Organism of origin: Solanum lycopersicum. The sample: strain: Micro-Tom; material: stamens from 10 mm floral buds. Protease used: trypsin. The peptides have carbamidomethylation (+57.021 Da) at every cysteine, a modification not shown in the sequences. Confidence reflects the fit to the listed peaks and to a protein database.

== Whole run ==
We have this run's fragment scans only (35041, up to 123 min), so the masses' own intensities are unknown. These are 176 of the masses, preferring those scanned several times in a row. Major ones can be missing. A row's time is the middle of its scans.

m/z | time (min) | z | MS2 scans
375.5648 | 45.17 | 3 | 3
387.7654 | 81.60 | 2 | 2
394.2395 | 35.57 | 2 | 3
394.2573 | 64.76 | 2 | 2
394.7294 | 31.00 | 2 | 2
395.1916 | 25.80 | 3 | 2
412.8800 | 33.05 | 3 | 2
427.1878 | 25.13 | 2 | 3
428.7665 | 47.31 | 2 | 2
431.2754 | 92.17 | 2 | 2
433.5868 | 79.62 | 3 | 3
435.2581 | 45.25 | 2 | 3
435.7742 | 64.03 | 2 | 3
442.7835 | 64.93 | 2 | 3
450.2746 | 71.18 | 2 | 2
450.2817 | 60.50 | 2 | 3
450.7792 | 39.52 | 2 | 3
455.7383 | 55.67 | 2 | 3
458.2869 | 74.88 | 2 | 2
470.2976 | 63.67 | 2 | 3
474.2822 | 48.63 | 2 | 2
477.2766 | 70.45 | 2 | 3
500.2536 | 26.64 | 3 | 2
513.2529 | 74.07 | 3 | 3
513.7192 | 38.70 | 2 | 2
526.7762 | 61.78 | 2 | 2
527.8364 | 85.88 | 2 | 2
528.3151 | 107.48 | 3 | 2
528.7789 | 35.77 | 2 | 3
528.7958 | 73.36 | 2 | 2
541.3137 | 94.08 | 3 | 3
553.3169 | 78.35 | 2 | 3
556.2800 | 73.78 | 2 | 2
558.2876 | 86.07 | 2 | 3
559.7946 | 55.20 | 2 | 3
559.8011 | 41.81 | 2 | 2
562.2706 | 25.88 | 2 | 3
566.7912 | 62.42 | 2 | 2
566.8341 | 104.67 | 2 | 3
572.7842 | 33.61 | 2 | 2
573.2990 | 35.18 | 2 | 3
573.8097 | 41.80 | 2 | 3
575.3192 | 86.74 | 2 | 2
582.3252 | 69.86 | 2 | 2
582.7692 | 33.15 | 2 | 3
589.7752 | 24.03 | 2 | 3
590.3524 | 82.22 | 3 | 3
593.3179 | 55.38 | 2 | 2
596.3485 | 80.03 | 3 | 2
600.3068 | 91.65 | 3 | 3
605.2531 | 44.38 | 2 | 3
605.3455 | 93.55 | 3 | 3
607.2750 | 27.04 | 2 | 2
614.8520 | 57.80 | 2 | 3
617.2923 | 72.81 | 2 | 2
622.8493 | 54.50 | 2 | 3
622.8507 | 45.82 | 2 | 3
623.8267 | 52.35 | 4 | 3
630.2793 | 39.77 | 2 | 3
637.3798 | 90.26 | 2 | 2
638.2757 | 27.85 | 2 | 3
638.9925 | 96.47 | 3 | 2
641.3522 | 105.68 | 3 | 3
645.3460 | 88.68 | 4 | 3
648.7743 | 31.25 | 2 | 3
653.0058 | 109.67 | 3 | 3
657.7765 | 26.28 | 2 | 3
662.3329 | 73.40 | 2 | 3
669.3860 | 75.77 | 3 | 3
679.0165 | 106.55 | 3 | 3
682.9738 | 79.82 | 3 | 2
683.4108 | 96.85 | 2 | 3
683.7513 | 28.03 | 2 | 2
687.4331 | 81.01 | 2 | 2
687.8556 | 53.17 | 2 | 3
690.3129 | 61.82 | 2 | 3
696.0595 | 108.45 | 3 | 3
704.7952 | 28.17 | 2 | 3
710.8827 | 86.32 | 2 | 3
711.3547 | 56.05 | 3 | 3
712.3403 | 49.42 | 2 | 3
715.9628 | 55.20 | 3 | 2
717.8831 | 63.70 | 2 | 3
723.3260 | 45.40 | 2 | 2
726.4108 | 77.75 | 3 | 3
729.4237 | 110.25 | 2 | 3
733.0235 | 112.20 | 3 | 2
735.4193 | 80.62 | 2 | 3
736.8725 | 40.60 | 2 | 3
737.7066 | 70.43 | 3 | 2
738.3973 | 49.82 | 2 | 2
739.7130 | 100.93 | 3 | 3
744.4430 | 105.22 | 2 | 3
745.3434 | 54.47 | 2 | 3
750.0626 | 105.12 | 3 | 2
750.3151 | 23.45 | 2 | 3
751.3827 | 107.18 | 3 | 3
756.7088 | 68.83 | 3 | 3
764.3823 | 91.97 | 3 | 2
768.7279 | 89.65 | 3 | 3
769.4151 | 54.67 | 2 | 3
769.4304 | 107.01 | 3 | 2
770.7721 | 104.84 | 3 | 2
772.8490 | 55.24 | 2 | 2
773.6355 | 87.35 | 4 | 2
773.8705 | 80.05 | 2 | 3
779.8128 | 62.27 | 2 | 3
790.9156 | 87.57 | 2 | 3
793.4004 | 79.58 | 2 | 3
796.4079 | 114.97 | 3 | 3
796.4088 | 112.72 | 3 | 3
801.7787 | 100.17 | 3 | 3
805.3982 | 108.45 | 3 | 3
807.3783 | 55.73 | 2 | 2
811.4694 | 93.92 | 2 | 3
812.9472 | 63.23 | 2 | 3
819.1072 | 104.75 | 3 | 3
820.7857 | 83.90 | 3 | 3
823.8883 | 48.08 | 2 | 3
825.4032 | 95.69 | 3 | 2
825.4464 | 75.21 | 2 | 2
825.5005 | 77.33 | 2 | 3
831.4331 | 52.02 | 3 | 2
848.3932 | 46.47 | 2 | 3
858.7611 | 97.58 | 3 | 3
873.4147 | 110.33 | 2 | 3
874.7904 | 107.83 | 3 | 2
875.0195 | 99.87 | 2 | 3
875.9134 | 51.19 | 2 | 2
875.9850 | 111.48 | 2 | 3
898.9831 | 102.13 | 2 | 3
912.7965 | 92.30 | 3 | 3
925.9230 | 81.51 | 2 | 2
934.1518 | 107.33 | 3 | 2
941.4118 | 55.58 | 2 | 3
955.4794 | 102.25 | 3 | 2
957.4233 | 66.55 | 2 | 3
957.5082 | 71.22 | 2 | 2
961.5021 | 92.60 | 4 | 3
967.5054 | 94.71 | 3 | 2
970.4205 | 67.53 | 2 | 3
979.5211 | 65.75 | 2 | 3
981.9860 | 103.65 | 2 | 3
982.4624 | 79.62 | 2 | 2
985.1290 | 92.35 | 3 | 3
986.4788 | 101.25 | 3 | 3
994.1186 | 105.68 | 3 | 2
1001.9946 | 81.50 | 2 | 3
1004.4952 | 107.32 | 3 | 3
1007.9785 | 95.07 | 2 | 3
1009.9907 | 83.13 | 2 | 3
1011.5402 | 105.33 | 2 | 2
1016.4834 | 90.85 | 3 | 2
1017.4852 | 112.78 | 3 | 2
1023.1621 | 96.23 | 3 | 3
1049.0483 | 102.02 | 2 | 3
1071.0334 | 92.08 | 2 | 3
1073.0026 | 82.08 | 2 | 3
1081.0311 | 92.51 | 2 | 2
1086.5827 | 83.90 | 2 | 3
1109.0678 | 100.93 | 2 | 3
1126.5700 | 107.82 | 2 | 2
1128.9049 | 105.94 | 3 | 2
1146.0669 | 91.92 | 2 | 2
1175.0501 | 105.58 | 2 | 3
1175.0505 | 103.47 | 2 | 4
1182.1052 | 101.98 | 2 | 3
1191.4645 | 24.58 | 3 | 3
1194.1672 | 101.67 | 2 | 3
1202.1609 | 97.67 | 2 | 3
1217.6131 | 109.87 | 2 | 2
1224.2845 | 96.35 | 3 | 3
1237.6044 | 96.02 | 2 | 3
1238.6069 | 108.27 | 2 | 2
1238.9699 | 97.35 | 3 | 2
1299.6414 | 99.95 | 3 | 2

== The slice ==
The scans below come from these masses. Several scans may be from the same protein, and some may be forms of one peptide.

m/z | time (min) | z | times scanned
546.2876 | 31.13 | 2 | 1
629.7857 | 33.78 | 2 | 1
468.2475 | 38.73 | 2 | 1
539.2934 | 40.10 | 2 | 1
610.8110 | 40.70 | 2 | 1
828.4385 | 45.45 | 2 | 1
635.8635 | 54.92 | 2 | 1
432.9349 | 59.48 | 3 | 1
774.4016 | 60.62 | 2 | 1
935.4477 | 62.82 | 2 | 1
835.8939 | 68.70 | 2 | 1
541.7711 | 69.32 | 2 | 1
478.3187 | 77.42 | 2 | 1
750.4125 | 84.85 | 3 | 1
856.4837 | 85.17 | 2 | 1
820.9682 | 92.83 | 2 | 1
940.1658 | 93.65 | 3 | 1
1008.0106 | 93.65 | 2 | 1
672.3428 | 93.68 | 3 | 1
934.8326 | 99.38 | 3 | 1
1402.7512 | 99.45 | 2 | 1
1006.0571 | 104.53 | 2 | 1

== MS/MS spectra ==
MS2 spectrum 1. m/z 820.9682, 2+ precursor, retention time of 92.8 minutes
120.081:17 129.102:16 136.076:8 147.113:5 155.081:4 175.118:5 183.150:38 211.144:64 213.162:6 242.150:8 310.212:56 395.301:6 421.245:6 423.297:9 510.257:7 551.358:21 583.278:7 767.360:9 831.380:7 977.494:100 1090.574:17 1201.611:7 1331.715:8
Fragment matches: 147.113 [y1 +K], 510.257 [y4 +DTF], 767.360 [y7 +GAE], 977.494 [y9 +PI], 1090.574 [y10 +I], 1331.715 [y12 +IQ], 211.144 [b2 +PL], 310.212 [b3 +V], 423.297 [b4 +I], 551.358 [b5 +Q], 129.102 [y1-H2O], 1201.611 [y11-NH3], 183.150 [a2], 395.301 [a4], 213.162 [int(LV)], 242.150 [int(IQ)], 120.081 [Imm-F]
Candidate sequences:
  PLVIQIPIGAEDTFK | near certain, 99%
Source protein: Elongation factor G, chloroplastic (LOC101245683, A0A3Q7IP94)

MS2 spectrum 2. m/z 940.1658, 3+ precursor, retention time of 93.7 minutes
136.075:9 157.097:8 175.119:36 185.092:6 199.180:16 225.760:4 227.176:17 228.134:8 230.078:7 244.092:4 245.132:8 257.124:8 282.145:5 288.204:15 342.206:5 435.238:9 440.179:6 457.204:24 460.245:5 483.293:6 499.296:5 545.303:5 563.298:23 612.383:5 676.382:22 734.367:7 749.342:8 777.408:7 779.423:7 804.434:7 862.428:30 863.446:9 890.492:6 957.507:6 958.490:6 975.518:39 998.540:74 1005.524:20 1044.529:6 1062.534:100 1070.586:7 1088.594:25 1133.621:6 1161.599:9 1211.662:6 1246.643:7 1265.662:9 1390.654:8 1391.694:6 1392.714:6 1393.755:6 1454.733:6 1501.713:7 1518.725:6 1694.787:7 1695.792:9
Fragment matches: 175.119 [y1 +R], 288.204 [y2 +I], 435.238 [y3 +M[Oxidation]], 563.298 [y4 +Q], 676.382 [y5 +L], 804.434 [y6 +Q], 1005.524 [y8 +SN], 1062.534 [y9 +G], 1161.599 [y10 +V], 1390.654 [y12 +DN], 1518.725 [y14 +GA], 227.176 [b2 +LL], 342.206 [b3 +D], 734.367 [b6 +TYQ], 862.428 [b7 +Q], 975.518 [b8 +I], 1088.594 [b9 +L], 499.296 [y4-CH4SO], 612.383 [y5-CH4SO], 998.540 [y9-CH4SO], 1044.529 [y9-H2O], 1454.733 [y14-CH4SO], 1501.713 [y14-NH3], 957.507 [b8-H2O], 958.490 [b8-NH3], 1070.586 [b9-H2O], 199.180 [a2], 157.097 [int(VG)], 228.134 [int(VGA)], 230.078 [int(DN)], 244.092 [int(GAD)], 257.124 [int(QQ)], 483.293 [int(QQIL)], 136.075 [Imm-Y]
Candidate sequences:
  LLDTYQQILIVGADNVGSNQLQM[Oxidation]IR | near certain, 99%
Source protein: 60S acidic ribosomal protein P0 (LOC101258269, A0A3Q7H439)

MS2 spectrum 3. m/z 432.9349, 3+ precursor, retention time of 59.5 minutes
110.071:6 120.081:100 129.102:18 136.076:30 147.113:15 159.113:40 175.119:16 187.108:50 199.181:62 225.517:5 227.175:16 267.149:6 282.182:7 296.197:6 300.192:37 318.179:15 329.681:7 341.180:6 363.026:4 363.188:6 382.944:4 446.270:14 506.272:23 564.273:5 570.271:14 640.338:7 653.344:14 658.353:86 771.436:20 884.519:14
Fragment matches: 147.113 [y1 +K], 318.179 [y3 +NG], 446.270 [y4 +K], 658.353 [y6 +PD], 329.681 [y6(2+)], 771.436 [y7 +L], 884.519 [y8 +L], 227.175 [b2 +II], 129.102 [y1-H2O], 187.108 [y2-NH3], 640.338 [y6-H2O], 296.197 [b3-H2O], 199.181 [a2], 282.182 [int(ISV-H2O)], 300.192 [int(ISV)], 341.180 [int(PDK)]
Candidate sequences:
  IISVLLPDKNGK | near certain, 99%
Source protein: UBC core domain-containing protein (A0A3Q7FAX1)

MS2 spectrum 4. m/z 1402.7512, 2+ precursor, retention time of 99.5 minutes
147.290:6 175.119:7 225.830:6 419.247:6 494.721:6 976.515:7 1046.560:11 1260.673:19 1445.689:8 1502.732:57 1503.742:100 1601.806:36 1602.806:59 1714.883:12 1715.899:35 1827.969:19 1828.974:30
Fragment matches: 175.119 [y1 +R], 419.247 [y3 +MI], 1046.560 [y9], 1445.689 [y13], 1502.732 [y14 +G], 1601.806 [y15 +V], 1714.883 [y16 +I], 1827.969 [y17 +L], 1503.742 [y14+i], 1602.806 [y15+i], 1715.899 [y16+i], 1828.974 [y17+i]
Candidate sequences:
  LLDTYQQILIVGADNVGSNQLQMIR with an M+2 precursor | very likely, 90%
Source protein: 60S acidic ribosomal protein P0 (LOC101258269, A0A3Q7H439)

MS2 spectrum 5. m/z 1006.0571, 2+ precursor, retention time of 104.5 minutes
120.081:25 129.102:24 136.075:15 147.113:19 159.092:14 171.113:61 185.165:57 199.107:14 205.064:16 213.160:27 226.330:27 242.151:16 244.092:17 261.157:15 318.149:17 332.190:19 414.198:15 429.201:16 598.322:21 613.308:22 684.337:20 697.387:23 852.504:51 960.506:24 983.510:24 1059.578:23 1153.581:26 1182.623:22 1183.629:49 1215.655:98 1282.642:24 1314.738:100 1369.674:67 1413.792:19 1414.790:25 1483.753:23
Fragment matches: 147.113 [y1 +K], 261.157 [y2 +N], 332.190 [y3 +A], 960.506 [y9], 1059.578 [y10 +V], 1215.655 [y12 +GV], 1314.738 [y13 +V], 1413.792 [y14 +V], 242.151 [b3 +ALG], 598.322 [b6 +DQL], 697.387 [b7 +V], 129.102 [y1-H2O], 414.198 [int(LGDQ)], 429.201 [int(DAEI)], 1414.790 [y14+i]
Candidate sequences:
  ALGDQLVVGVVSDAEIIANK | very likely, 90%
Source protein: Ethanolamine-phosphate cytidylyltransferase (LOC101255745, A0A3Q7IIC6)

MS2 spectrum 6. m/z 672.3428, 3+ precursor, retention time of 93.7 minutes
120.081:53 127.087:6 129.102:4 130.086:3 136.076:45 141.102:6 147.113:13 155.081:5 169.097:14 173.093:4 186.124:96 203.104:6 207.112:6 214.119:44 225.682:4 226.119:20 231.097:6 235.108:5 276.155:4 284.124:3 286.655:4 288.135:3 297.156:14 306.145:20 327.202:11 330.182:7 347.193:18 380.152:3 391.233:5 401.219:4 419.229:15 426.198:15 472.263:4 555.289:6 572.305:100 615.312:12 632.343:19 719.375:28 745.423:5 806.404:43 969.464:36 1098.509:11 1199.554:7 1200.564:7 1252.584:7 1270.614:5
Fragment matches: 147.113 [y1 +K], 276.155 [y2 +E], 347.193 [y3 +A], 572.305 [y5 +PQ], 286.655 [y5(2+)], 719.375 [y6 +F], 806.404 [y7 +S], 969.464 [y8 +Y], 1098.509 [y9 +E], 1199.554 [y10 +T], 214.119 [b2 +NV], 327.202 [b3 +L], 632.343 [b6 +SFA], 745.423 [b7 +I], 129.102 [y1-H2O], 130.086 [y1-NH3], 1252.584 [y11-H2O], 615.312 [b6-NH3], 186.124 [a2], 155.081 [int(AT-H2O)], 173.093 [int(AT)], 203.104 [int(TE-CO)], 207.112 [int(SF-CO)], 226.119 [int(PQ)], 231.097 [int(TE)], 235.108 [int(SF)], 288.135 [int(SFA-H2O)], 297.156 [int(PQA)], 306.145 [int(SFA)], 419.229 [int(LSFA)], 426.198 [int(PQAE)], 120.081 [Imm-F], 136.076 [Imm-Y], 1200.564 [y10+i]
Candidate sequences:
  NVLSFAIATEYSFPQAEK | near certain, 99%
Source protein: 60S acidic ribosomal protein P0 (LOC101258269, A0A3Q7H439)

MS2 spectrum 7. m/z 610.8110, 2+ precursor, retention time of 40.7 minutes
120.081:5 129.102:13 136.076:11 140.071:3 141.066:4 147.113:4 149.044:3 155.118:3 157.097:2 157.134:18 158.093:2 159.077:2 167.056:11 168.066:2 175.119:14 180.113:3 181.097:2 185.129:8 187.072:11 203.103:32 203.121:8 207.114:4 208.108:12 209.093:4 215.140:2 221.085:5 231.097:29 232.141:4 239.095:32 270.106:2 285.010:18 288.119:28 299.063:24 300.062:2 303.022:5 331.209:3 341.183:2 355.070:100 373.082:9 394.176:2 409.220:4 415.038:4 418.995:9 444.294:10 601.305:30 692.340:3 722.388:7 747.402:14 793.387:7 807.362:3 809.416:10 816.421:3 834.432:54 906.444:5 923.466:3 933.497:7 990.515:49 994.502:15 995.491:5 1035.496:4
Fragment matches: 175.119 [y1 +R], 232.141 [y2 +G], 331.209 [y3 +V], 444.294 [y4 +I], 747.402 [y7 +STD], 834.432 [y8 +S], 933.497 [y9 +V], 990.515 [y10 +G], 231.097 [b2 +TE], 288.119 [b3 +G], 158.093 [y1-NH3], 816.421 [y8-H2O], 270.106 [b3-H2O], 203.103 [a2]
Candidate sequences:
  TEGVSSTDIVGR | near certain, 99%
Source protein: Ethanolamine-phosphate cytidylyltransferase (LOC101255745, A0A3Q7IIC6)

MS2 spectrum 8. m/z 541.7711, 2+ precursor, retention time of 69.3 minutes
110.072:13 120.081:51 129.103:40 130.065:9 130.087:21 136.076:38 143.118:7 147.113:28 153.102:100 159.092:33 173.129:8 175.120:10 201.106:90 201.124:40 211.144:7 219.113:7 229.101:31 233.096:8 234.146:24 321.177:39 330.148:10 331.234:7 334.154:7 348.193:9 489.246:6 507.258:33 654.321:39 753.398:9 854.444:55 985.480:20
Fragment matches: none made
Candidate sequences: no peptide assigned

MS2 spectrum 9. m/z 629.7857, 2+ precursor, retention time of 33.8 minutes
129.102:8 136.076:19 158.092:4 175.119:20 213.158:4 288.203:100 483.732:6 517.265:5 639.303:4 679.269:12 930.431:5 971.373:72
Fragment matches: none made
Candidate sequences: no reliable match

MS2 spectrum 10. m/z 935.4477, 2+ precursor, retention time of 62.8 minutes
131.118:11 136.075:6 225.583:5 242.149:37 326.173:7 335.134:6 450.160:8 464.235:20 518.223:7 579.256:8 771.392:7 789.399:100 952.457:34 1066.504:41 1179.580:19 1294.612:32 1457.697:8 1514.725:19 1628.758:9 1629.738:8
Fragment matches: 464.235 [y4], 579.256 [y5 +D], 789.399 [y7 +PL], 952.457 [y8 +Y], 1066.504 [y9 +N], 1179.580 [y10 +I], 1294.612 [y11 +D], 1457.697 [y12 +Y], 1514.725 [y13 +G], 1628.758 [y14 +N], 242.149 [b2 +LQ], 771.392 [y7-H2O], 326.173 [int(PLD)], 335.134 [int(NGY)], 450.160 [int(NGYD)], 136.075 [Imm-Y]
Candidate sequences:
  LQNGYDINYPLDSTEK | near certain, 99%
Source protein: UBC core domain-containing protein (A0A3Q7FAX1)

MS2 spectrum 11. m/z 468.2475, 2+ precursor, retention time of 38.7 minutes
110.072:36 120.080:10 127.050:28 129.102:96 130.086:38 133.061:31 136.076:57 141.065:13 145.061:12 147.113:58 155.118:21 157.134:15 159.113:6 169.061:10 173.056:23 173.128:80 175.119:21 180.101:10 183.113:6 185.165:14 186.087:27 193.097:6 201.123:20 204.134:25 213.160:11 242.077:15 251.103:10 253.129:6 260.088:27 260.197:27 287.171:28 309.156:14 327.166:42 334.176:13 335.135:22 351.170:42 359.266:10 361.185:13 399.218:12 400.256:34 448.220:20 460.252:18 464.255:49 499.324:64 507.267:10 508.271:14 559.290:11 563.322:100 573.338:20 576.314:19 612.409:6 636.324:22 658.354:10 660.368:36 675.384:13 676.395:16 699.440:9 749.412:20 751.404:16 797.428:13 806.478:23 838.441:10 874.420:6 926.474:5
Fragment matches: 147.113 [y1 +K], 204.134 [y2 +G], 351.170 [y3 +M[Oxidation]], 464.255 [y4 +L], 563.322 [y5 +V], 173.056 [b2 +GD], 260.088 [b3 +S], 129.102 [y1-H2O], 130.086 [y1-NH3], 287.171 [y3-CH4SO], 400.256 [y4-CH4SO], 499.324 [y5-CH4SO], 612.409 [y6-CH4SO], 699.440 [y7-CH4SO], 242.077 [b3-H2O], 145.061 [a2]
Candidate sequences:
  GDSIVLM[Oxidation]GK | near certain, 99%
Source protein: 60S acidic ribosomal protein P0 (LOC101258269, A0A3Q7H439)

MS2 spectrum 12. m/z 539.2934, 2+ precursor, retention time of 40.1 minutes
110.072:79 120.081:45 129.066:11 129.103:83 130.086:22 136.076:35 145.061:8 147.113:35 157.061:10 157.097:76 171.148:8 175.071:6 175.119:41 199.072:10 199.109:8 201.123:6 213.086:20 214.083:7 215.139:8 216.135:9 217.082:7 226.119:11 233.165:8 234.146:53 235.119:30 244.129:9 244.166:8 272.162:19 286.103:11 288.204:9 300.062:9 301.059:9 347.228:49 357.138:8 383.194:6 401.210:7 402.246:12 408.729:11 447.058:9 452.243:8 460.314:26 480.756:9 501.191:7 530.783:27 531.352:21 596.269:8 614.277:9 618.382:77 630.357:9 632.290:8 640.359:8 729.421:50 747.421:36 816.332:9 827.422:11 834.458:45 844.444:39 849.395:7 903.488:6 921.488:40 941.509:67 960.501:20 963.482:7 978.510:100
Fragment matches: 147.113 [y1 +K], 234.146 [y2 +S], 347.228 [y3 +L], 460.314 [y4 +L], 531.352 [y5 +A], 618.382 [y6 +S], 747.421 [y7 +E], 834.458 [y8 +S], 921.488 [y9 +S], 978.510 [y10 +G], 157.097 [b2 +VG], 244.129 [b3 +S], 844.444 [b9], 130.086 [y1-NH3], 729.421 [y7-H2O], 408.729 [y8-H2O(2+)], 903.488 [y9-H2O], 452.243 [y9-H2O(2+)], 960.501 [y10-H2O], 480.756 [y10-H2O(2+)], 226.119 [b3-H2O], 129.103 [a2], 216.135 [a3], 530.783 [prec-NH3(2+)], 145.061 [int(GS)], 157.061 [int(SS-H2O)], 175.071 [int(SS)], 199.072 [int(SE-H2O)], 201.123 [int(LS)], 217.082 [int(SE)], 272.162 [int(SAL)]
Candidate sequences:
  VGSSESALLSK | near certain, 99%
Source protein: 60S acidic ribosomal protein P0 (LOC101258269, A0A3Q7H439)

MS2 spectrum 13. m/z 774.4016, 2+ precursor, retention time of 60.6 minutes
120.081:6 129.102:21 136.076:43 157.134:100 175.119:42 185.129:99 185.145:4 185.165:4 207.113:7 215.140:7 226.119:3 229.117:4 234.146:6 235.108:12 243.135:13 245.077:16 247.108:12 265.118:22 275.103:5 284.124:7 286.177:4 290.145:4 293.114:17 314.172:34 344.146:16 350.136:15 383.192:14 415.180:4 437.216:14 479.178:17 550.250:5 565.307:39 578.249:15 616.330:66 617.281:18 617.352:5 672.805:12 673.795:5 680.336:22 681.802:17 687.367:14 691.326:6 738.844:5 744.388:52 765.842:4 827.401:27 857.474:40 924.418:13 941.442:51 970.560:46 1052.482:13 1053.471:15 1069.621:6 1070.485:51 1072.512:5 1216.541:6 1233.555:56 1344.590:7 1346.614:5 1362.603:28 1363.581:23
Fragment matches: 234.146 [y2 +SK], 616.330 [y6], 687.367 [y7 +A], 744.388 [y8 +G], 857.474 [y9 +I], 970.560 [y10 +I], 1069.621 [y11 +V], 235.108 [b2 +YA], 350.136 [b3 +D], 479.178 [b4 +E], 578.249 [b5 +V], 691.326 [b6 +I], 129.102 [y1-H2O], 207.113 [a2], 550.250 [a5], 226.119 [int(GAP)], 284.124 [int(PGE)], 344.146 [int(DEV)], 383.192 [int(PGEV)], 415.180 [int(ADEV)], 136.076 [Imm-Y]
Candidate sequences:
  YADEVIIGAPGEVSK | near certain, 99%
Source protein: Ethanolamine-phosphate cytidylyltransferase (LOC101255745, A0A3Q7IIC6)
Probable co-eluting peptide: ALEYENFDKFDR, 2+, precursor 773.86. Ions: 175.119 [y1], 185.129 [b2], 290.145 [y2], 314.172 [b3], 437.216 [y3], 565.307 [y4], 680.336 [y5], 827.401 [y6], 941.442 [y7], 1070.485 [y8], 1233.555 [y9], 1362.603 [y10]

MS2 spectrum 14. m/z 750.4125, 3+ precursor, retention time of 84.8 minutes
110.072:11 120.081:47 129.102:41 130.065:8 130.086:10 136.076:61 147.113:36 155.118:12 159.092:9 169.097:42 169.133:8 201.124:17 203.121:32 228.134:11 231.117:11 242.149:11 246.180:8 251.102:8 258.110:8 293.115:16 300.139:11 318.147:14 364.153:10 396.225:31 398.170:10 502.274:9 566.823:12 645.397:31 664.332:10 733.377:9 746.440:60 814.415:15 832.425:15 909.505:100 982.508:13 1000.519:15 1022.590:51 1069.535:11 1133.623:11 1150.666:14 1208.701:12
Fragment matches: 147.113 [y1 +K], 246.180 [y2 +V], 645.397 [y6], 746.440 [y7 +T], 909.505 [y8 +Y], 1022.590 [y9 +L], 231.117 [b2 +VM], 318.147 [b3 +S], 832.425 [b8], 1000.519 [b10 +PA], 129.102 [y1-H2O], 130.086 [y1-NH3], 1133.623 [y10-NH3], 566.823 [y10-H2O(2+)], 300.139 [b3-H2O], 814.415 [b8-H2O], 982.508 [b10-H2O], 203.121 [a2], 169.097 [int(AP)], 201.124 [int(SL)], 228.134 [int(VQ)], 242.149 [int(LQ)], 396.225 [int(PAVQ)], 136.076 [Imm-Y]
Candidate sequences:
  VMSLQTTAPAVQLYTANTLVK | near certain, 99%
Source protein: UBC core domain-containing protein (A0A3Q7FAX1)

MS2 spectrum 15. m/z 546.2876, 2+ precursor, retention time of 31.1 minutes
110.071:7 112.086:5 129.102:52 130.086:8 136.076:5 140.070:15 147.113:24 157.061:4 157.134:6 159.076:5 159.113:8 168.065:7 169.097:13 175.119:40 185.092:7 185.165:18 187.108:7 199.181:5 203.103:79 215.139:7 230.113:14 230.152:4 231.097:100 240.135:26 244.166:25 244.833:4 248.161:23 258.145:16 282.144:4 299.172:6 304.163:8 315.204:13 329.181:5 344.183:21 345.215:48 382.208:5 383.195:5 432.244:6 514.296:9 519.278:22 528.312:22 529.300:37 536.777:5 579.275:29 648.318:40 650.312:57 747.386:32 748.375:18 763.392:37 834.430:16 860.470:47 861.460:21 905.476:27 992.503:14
Fragment matches: 175.119 [y1 +R], 304.163 [y2 +E], 579.275 [y5 +TSS], 650.312 [y6 +A], 763.392 [y7 +L], 382.208 [y7(2+)], 834.430 [y8 +A], 905.476 [y9 +A], 992.503 [y10 +S], 187.108 [b2 +VS], 258.145 [b3 +A], 329.181 [b4 +A], 169.097 [b2-H2O], 240.135 [b3-H2O], 159.113 [a2], 230.152 [a3], 230.113 [int(SAA)], 112.086 [Imm-R-NH3]
Candidate sequences:
  VSAALATSSER | near certain, 99%
Source protein: UBC core domain-containing protein (A0A3Q7FAX1)

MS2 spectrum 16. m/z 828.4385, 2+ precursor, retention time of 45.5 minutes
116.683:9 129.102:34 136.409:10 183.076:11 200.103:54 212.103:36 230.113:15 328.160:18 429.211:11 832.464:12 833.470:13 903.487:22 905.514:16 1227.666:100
Fragment matches: 903.487 [y9], 1227.666 [y12 +PNL], 200.103 [b2 +AQ], 328.160 [b3 +Q], 429.211 [b4 +T], 129.102 [y1-H2O], 183.076 [b2-NH3], 212.103 [int(PN)], 230.113 [int(QT)]
Candidate sequences:
  AQQTPNLAQAQATVSK | very likely, 90%
Source protein: UBC core domain-containing protein (A0A3Q7FAX1)

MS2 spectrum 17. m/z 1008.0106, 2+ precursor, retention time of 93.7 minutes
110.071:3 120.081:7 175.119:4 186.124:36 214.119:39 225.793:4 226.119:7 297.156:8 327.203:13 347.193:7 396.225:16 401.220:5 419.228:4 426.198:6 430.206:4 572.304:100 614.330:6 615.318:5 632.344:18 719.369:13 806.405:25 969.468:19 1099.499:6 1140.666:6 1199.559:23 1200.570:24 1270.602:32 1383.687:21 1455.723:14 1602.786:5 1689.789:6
Same neutral mass as scan 6, in a different charge state and at about the same time. The peaks in common include scan 6's b3, b6, y3, y5, y6, y7, y8 and y10.
Fragment matches: 347.193 [y3 +AEK], 572.304 [y5 +PQ], 719.369 [y6 +F], 806.405 [y7 +S], 969.468 [y8 +Y], 1199.559 [y10 +TE], 1270.602 [y11 +A], 1383.687 [y12 +I], 214.119 [b2 +NV], 327.203 [b3 +L], 632.344 [b6 +SFA], 396.225 [b4-H2O], 614.330 [b6-H2O], 615.318 [b6-NH3], 186.124 [a2], 226.119 [int(PQ)], 297.156 [int(PQA)], 419.228 [int(LSFA)], 426.198 [int(PQAE)], 120.081 [Imm-F], 1200.570 [y10+i]
Candidate sequences:
  NVLSFAIATEYSFPQAEK | near certain, 99%
Source protein: 60S acidic ribosomal protein P0 (LOC101258269, A0A3Q7H439)

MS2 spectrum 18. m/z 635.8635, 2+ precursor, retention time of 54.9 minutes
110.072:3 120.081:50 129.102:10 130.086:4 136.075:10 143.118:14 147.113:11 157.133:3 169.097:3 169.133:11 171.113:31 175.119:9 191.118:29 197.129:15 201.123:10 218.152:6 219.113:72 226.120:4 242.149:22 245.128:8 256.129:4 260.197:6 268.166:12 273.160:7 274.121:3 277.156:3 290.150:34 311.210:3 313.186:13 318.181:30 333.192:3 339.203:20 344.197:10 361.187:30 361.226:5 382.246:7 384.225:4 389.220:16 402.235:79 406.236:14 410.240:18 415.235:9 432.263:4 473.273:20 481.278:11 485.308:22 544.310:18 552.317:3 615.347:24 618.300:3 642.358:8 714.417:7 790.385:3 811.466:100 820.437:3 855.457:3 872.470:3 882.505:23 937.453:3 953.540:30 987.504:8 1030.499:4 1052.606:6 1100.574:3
Fragment matches: 147.113 [y1 +K], 218.152 [y2 +A], 402.235 [y4 +PS], 473.273 [y5 +A], 544.310 [y6 +A], 615.347 [y7 +A], 714.417 [y8 +V], 811.466 [y9 +P], 406.236 [y9(2+)], 882.505 [y10 +A], 953.540 [y11 +A], 1052.606 [y12 +V], 219.113 [b2 +FA], 318.181 [b3 +V], 389.220 [b4 +A], 129.102 [y1-H2O], 130.086 [y1-NH3], 201.123 [y2-NH3], 384.225 [y4-H2O], 191.118 [a2], 361.226 [a4], 143.118 [int(AV-CO)], 169.097 [int(AP)], 169.133 [int(PV-CO)], 171.113 [int(AV)], 197.129 [int(PV)], 242.149 [int(AVA)], 256.129 [int(APS)], 268.166 [int(APV)], 313.186 [int(AVAA)], 339.203 [int(VAAP)], 410.240 [int(PVAAA)], 120.081 [Imm-F]
Candidate sequences:
  FAVAAPVAAAPSAK | near certain, 99%
Source protein: 60S acidic ribosomal protein P0 (LOC101258269, A0A3Q7H439)

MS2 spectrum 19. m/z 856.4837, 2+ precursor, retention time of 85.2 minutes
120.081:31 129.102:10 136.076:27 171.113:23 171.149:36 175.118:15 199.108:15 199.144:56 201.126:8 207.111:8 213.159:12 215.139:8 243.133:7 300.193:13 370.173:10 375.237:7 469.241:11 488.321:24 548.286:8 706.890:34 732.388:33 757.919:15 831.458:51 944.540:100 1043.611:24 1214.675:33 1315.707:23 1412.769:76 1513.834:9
Fragment matches: 175.118 [y1 +R], 375.237 [y3 +SL], 488.321 [y4 +L], 732.388 [y6 +ED], 831.458 [y7 +V], 944.540 [y8 +L], 1043.611 [y9 +V], 1214.675 [y11 +GN], 1315.707 [y12 +T], 1412.769 [y13 +P], 706.890 [y13(2+)], 1513.834 [y14 +T], 199.144 [b2 +VV], 300.193 [b3 +T], 171.149 [a2], 171.113 [int(TP-CO)], 199.108 [int(TP)], 213.159 [int(VL)], 370.173 [int(PTGN)], 469.241 [int(PTGNV)]
Candidate sequences:
  VVTPTGNVLVEDLSLR | near certain, 99%
Source protein: ABC transporter D family member 1 (ABCD1, A0A3Q7G522)

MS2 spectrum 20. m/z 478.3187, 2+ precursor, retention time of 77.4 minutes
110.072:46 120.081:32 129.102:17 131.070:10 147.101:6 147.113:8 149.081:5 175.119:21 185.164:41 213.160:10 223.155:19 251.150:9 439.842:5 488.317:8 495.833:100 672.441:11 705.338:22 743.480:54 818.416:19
Fragment matches: 175.119 [y1 +R], 488.317 [y4 +LLS], 672.441 [y6 +AI], 743.480 [y7 +A], 213.160 [b2 +VL], 185.164 [a2]
Candidate sequences:
  VLAAILLSR | very likely, 85%
  anything else | long shot, 15%
Source protein: ABC transporter D family member 1 (ABCD1, A0A3Q7G522)

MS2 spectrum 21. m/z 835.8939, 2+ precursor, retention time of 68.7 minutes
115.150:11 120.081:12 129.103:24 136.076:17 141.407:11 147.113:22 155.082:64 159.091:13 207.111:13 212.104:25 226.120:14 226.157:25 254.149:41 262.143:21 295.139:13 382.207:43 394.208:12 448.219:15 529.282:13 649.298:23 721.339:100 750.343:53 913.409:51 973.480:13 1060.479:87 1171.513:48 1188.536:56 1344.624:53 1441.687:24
Fragment matches: 147.113 [y1 +K], 262.143 [y2 +D], 448.219 [y3 +W], 649.298 [y5 +SN], 750.343 [y6 +T], 913.409 [y7 +Y], 1060.479 [y8 +F], 1188.536 [y9 +Q], 1344.624 [y11 +GV], 1441.687 [y12 +P], 721.339 [y12(2+)], 129.103 [y1-H2O], 1171.513 [y9-NH3], 212.104 [b3-H2O], 155.082 [int(PG)], 226.120 [int(APG)], 254.149 [int(PGV)], 382.207 [int(PGVQ)], 529.282 [int(PGVQF)], 120.081 [Imm-F], 136.076 [Imm-Y], 159.091 [Imm-W]
Candidate sequences:
  ASAPGVQFYTSNWDK | near certain, 99%
Source protein: a variant or close relative of UBC core domain-containing protein (A0A3Q7FAX1)

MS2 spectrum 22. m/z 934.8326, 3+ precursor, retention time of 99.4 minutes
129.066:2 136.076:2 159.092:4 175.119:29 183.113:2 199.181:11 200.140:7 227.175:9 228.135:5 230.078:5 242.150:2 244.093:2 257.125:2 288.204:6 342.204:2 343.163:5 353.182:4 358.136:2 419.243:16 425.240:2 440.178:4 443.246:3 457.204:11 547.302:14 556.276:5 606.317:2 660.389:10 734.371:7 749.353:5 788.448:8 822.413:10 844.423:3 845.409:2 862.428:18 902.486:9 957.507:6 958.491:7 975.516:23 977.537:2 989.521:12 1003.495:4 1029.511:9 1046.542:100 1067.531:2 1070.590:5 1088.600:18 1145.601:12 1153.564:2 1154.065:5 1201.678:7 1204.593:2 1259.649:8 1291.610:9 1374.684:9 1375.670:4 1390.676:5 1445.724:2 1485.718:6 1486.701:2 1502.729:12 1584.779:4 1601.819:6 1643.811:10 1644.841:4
Compared with scan 2, the neutral mass is about 16.00 Da lighter. The peaks in common include scan 2's b2, b3, b6, b7, b8, b9, y1 and y2. Moved by the same mass: scan 2's y3 to 419.243, y4 to 547.302, y5 to 660.389, y6 to 788.448, y8 to 989.521.
Fragment matches: 175.119 [y1 +R], 288.204 [y2 +I], 419.243 [y3 +M], 547.302 [y4 +Q], 660.389 [y5 +L], 788.448 [y6 +Q], 902.486 [y7 +N], 989.521 [y8 +S], 1046.542 [y9 +G], 1145.601 [y10 +V], 1259.649 [y11 +N], 1374.684 [y12 +D], 1445.724 [y13 +A], 1502.729 [y14 +G], 1601.819 [y15 +V], 227.175 [b2 +LL], 342.204 [b3 +D], 443.246 [b4 +T], 606.317 [b5 +Y], 734.371 [b6 +Q], 862.428 [b7 +Q], 975.516 [b8 +I], 1088.600 [b9 +L], 1201.678 [b10 +I], 1029.511 [y9-NH3], 1485.718 [y14-NH3], 1584.779 [y15-NH3], 425.240 [b4-H2O], 844.423 [b7-H2O], 845.409 [b7-NH3], 957.507 [b8-H2O], 958.491 [b8-NH3], 1070.590 [b9-H2O], 199.181 [a2], 129.066 [int(GA)], 228.135 [int(VGA)], 230.078 [int(DN)], 242.150 [int(QI)], 244.093 [int(GAD)], 257.125 [int(QQ)], 343.163 [int(VGAD)], 358.136 [int(GADN)], 136.076 [Imm-Y]
Candidate sequences:
  LLDTYQQILIVGADNVGSNQLQMIR | near certain, 99%
Source protein: 60S acidic ribosomal protein P0 (LOC101258269, A0A3Q7H439)

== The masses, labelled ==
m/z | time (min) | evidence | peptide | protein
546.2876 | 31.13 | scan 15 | VSAALATSSER | UBC core domain-containing protein (A0A3Q7FAX1)
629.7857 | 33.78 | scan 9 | not assigned | -
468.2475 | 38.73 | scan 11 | GDSIVLM[Oxidation]GK | 60S acidic ribosomal protein P0 (A0A3Q7H439)
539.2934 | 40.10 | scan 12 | VGSSESALLSK | 60S acidic ribosomal protein P0 (A0A3Q7H439)
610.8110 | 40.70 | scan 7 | TEGVSSTDIVGR | Ethanolamine-phosphate cytidylyltransferase (A0A3Q7IIC6)
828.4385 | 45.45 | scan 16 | AQQTPNLAQAQATVSK | UBC core domain-containing protein (A0A3Q7FAX1)
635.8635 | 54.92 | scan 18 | FAVAAPVAAAPSAK | 60S acidic ribosomal protein P0 (A0A3Q7H439)
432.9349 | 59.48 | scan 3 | IISVLLPDKNGK | UBC core domain-containing protein (A0A3Q7FAX1)
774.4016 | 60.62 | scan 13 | YADEVIIGAPGEVSK | Ethanolamine-phosphate cytidylyltransferase (A0A3Q7IIC6)
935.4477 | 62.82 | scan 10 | LQNGYDINYPLDSTEK | UBC core domain-containing protein (A0A3Q7FAX1)
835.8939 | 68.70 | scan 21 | ASAPGVQFYTSNWDK | a variant or close relative of UBC core domain-containing protein (A0A3Q7FAX1)
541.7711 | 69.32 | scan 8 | not assigned | -
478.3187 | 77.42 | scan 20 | VLAAILLSR | ABCD1
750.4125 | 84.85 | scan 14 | VMSLQTTAPAVQLYTANTLVK | UBC core domain-containing protein (A0A3Q7FAX1)
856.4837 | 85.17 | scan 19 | VVTPTGNVLVEDLSLR | ABCD1
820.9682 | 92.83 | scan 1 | PLVIQIPIGAEDTFK | Elongation factor G, chloroplastic (A0A3Q7IP94)
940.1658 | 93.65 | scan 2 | LLDTYQQILIVGADNVGSNQLQM[Oxidation]IR | 60S acidic ribosomal protein P0 (A0A3Q7H439)
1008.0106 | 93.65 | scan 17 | NVLSFAIATEYSFPQAEK | 60S acidic ribosomal protein P0 (A0A3Q7H439)
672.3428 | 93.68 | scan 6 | NVLSFAIATEYSFPQAEK | 60S acidic ribosomal protein P0 (A0A3Q7H439)
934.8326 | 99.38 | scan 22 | LLDTYQQILIVGADNVGSNQLQMIR | 60S acidic ribosomal protein P0 (A0A3Q7H439)
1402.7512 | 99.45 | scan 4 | LLDTYQQILIVGADNVGSNQLQMIR with an M+2 precursor | 60S acidic ribosomal protein P0 (A0A3Q7H439)
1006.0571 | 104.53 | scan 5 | ALGDQLVVGVVSDAEIIANK | Ethanolamine-phosphate cytidylyltransferase (A0A3Q7IIC6)

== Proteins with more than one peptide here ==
- Scans 2, 4, 6, 11, 12, 17, 18 and 22: 5 peptides of 60S acidic ribosomal protein P0 (LOC101258269, A0A3Q7H439). These scans cover residues 21-45, 50-58, 170-180, 250-267 and 278-291 of its 318 residues.
- Scans 3, 10, 14, 15, 16 and 21: 6 peptides of UBC core domain-containing protein (A0A3Q7FAX1) or of its close relatives.
- Scans 5, 7 and 13: 3 peptides of Ethanolamine-phosphate cytidylyltransferase (LOC101255745, A0A3Q7IIC6). These scans cover residues 72-91, 170-181 and 311-325 of its 413 residues.
- Scans 19 and 20: 2 peptides of ABC transporter D family member 1 (ABCD1, A0A3Q7G522). These scans cover residues 90-98 and 453-468 of its 1344 residues.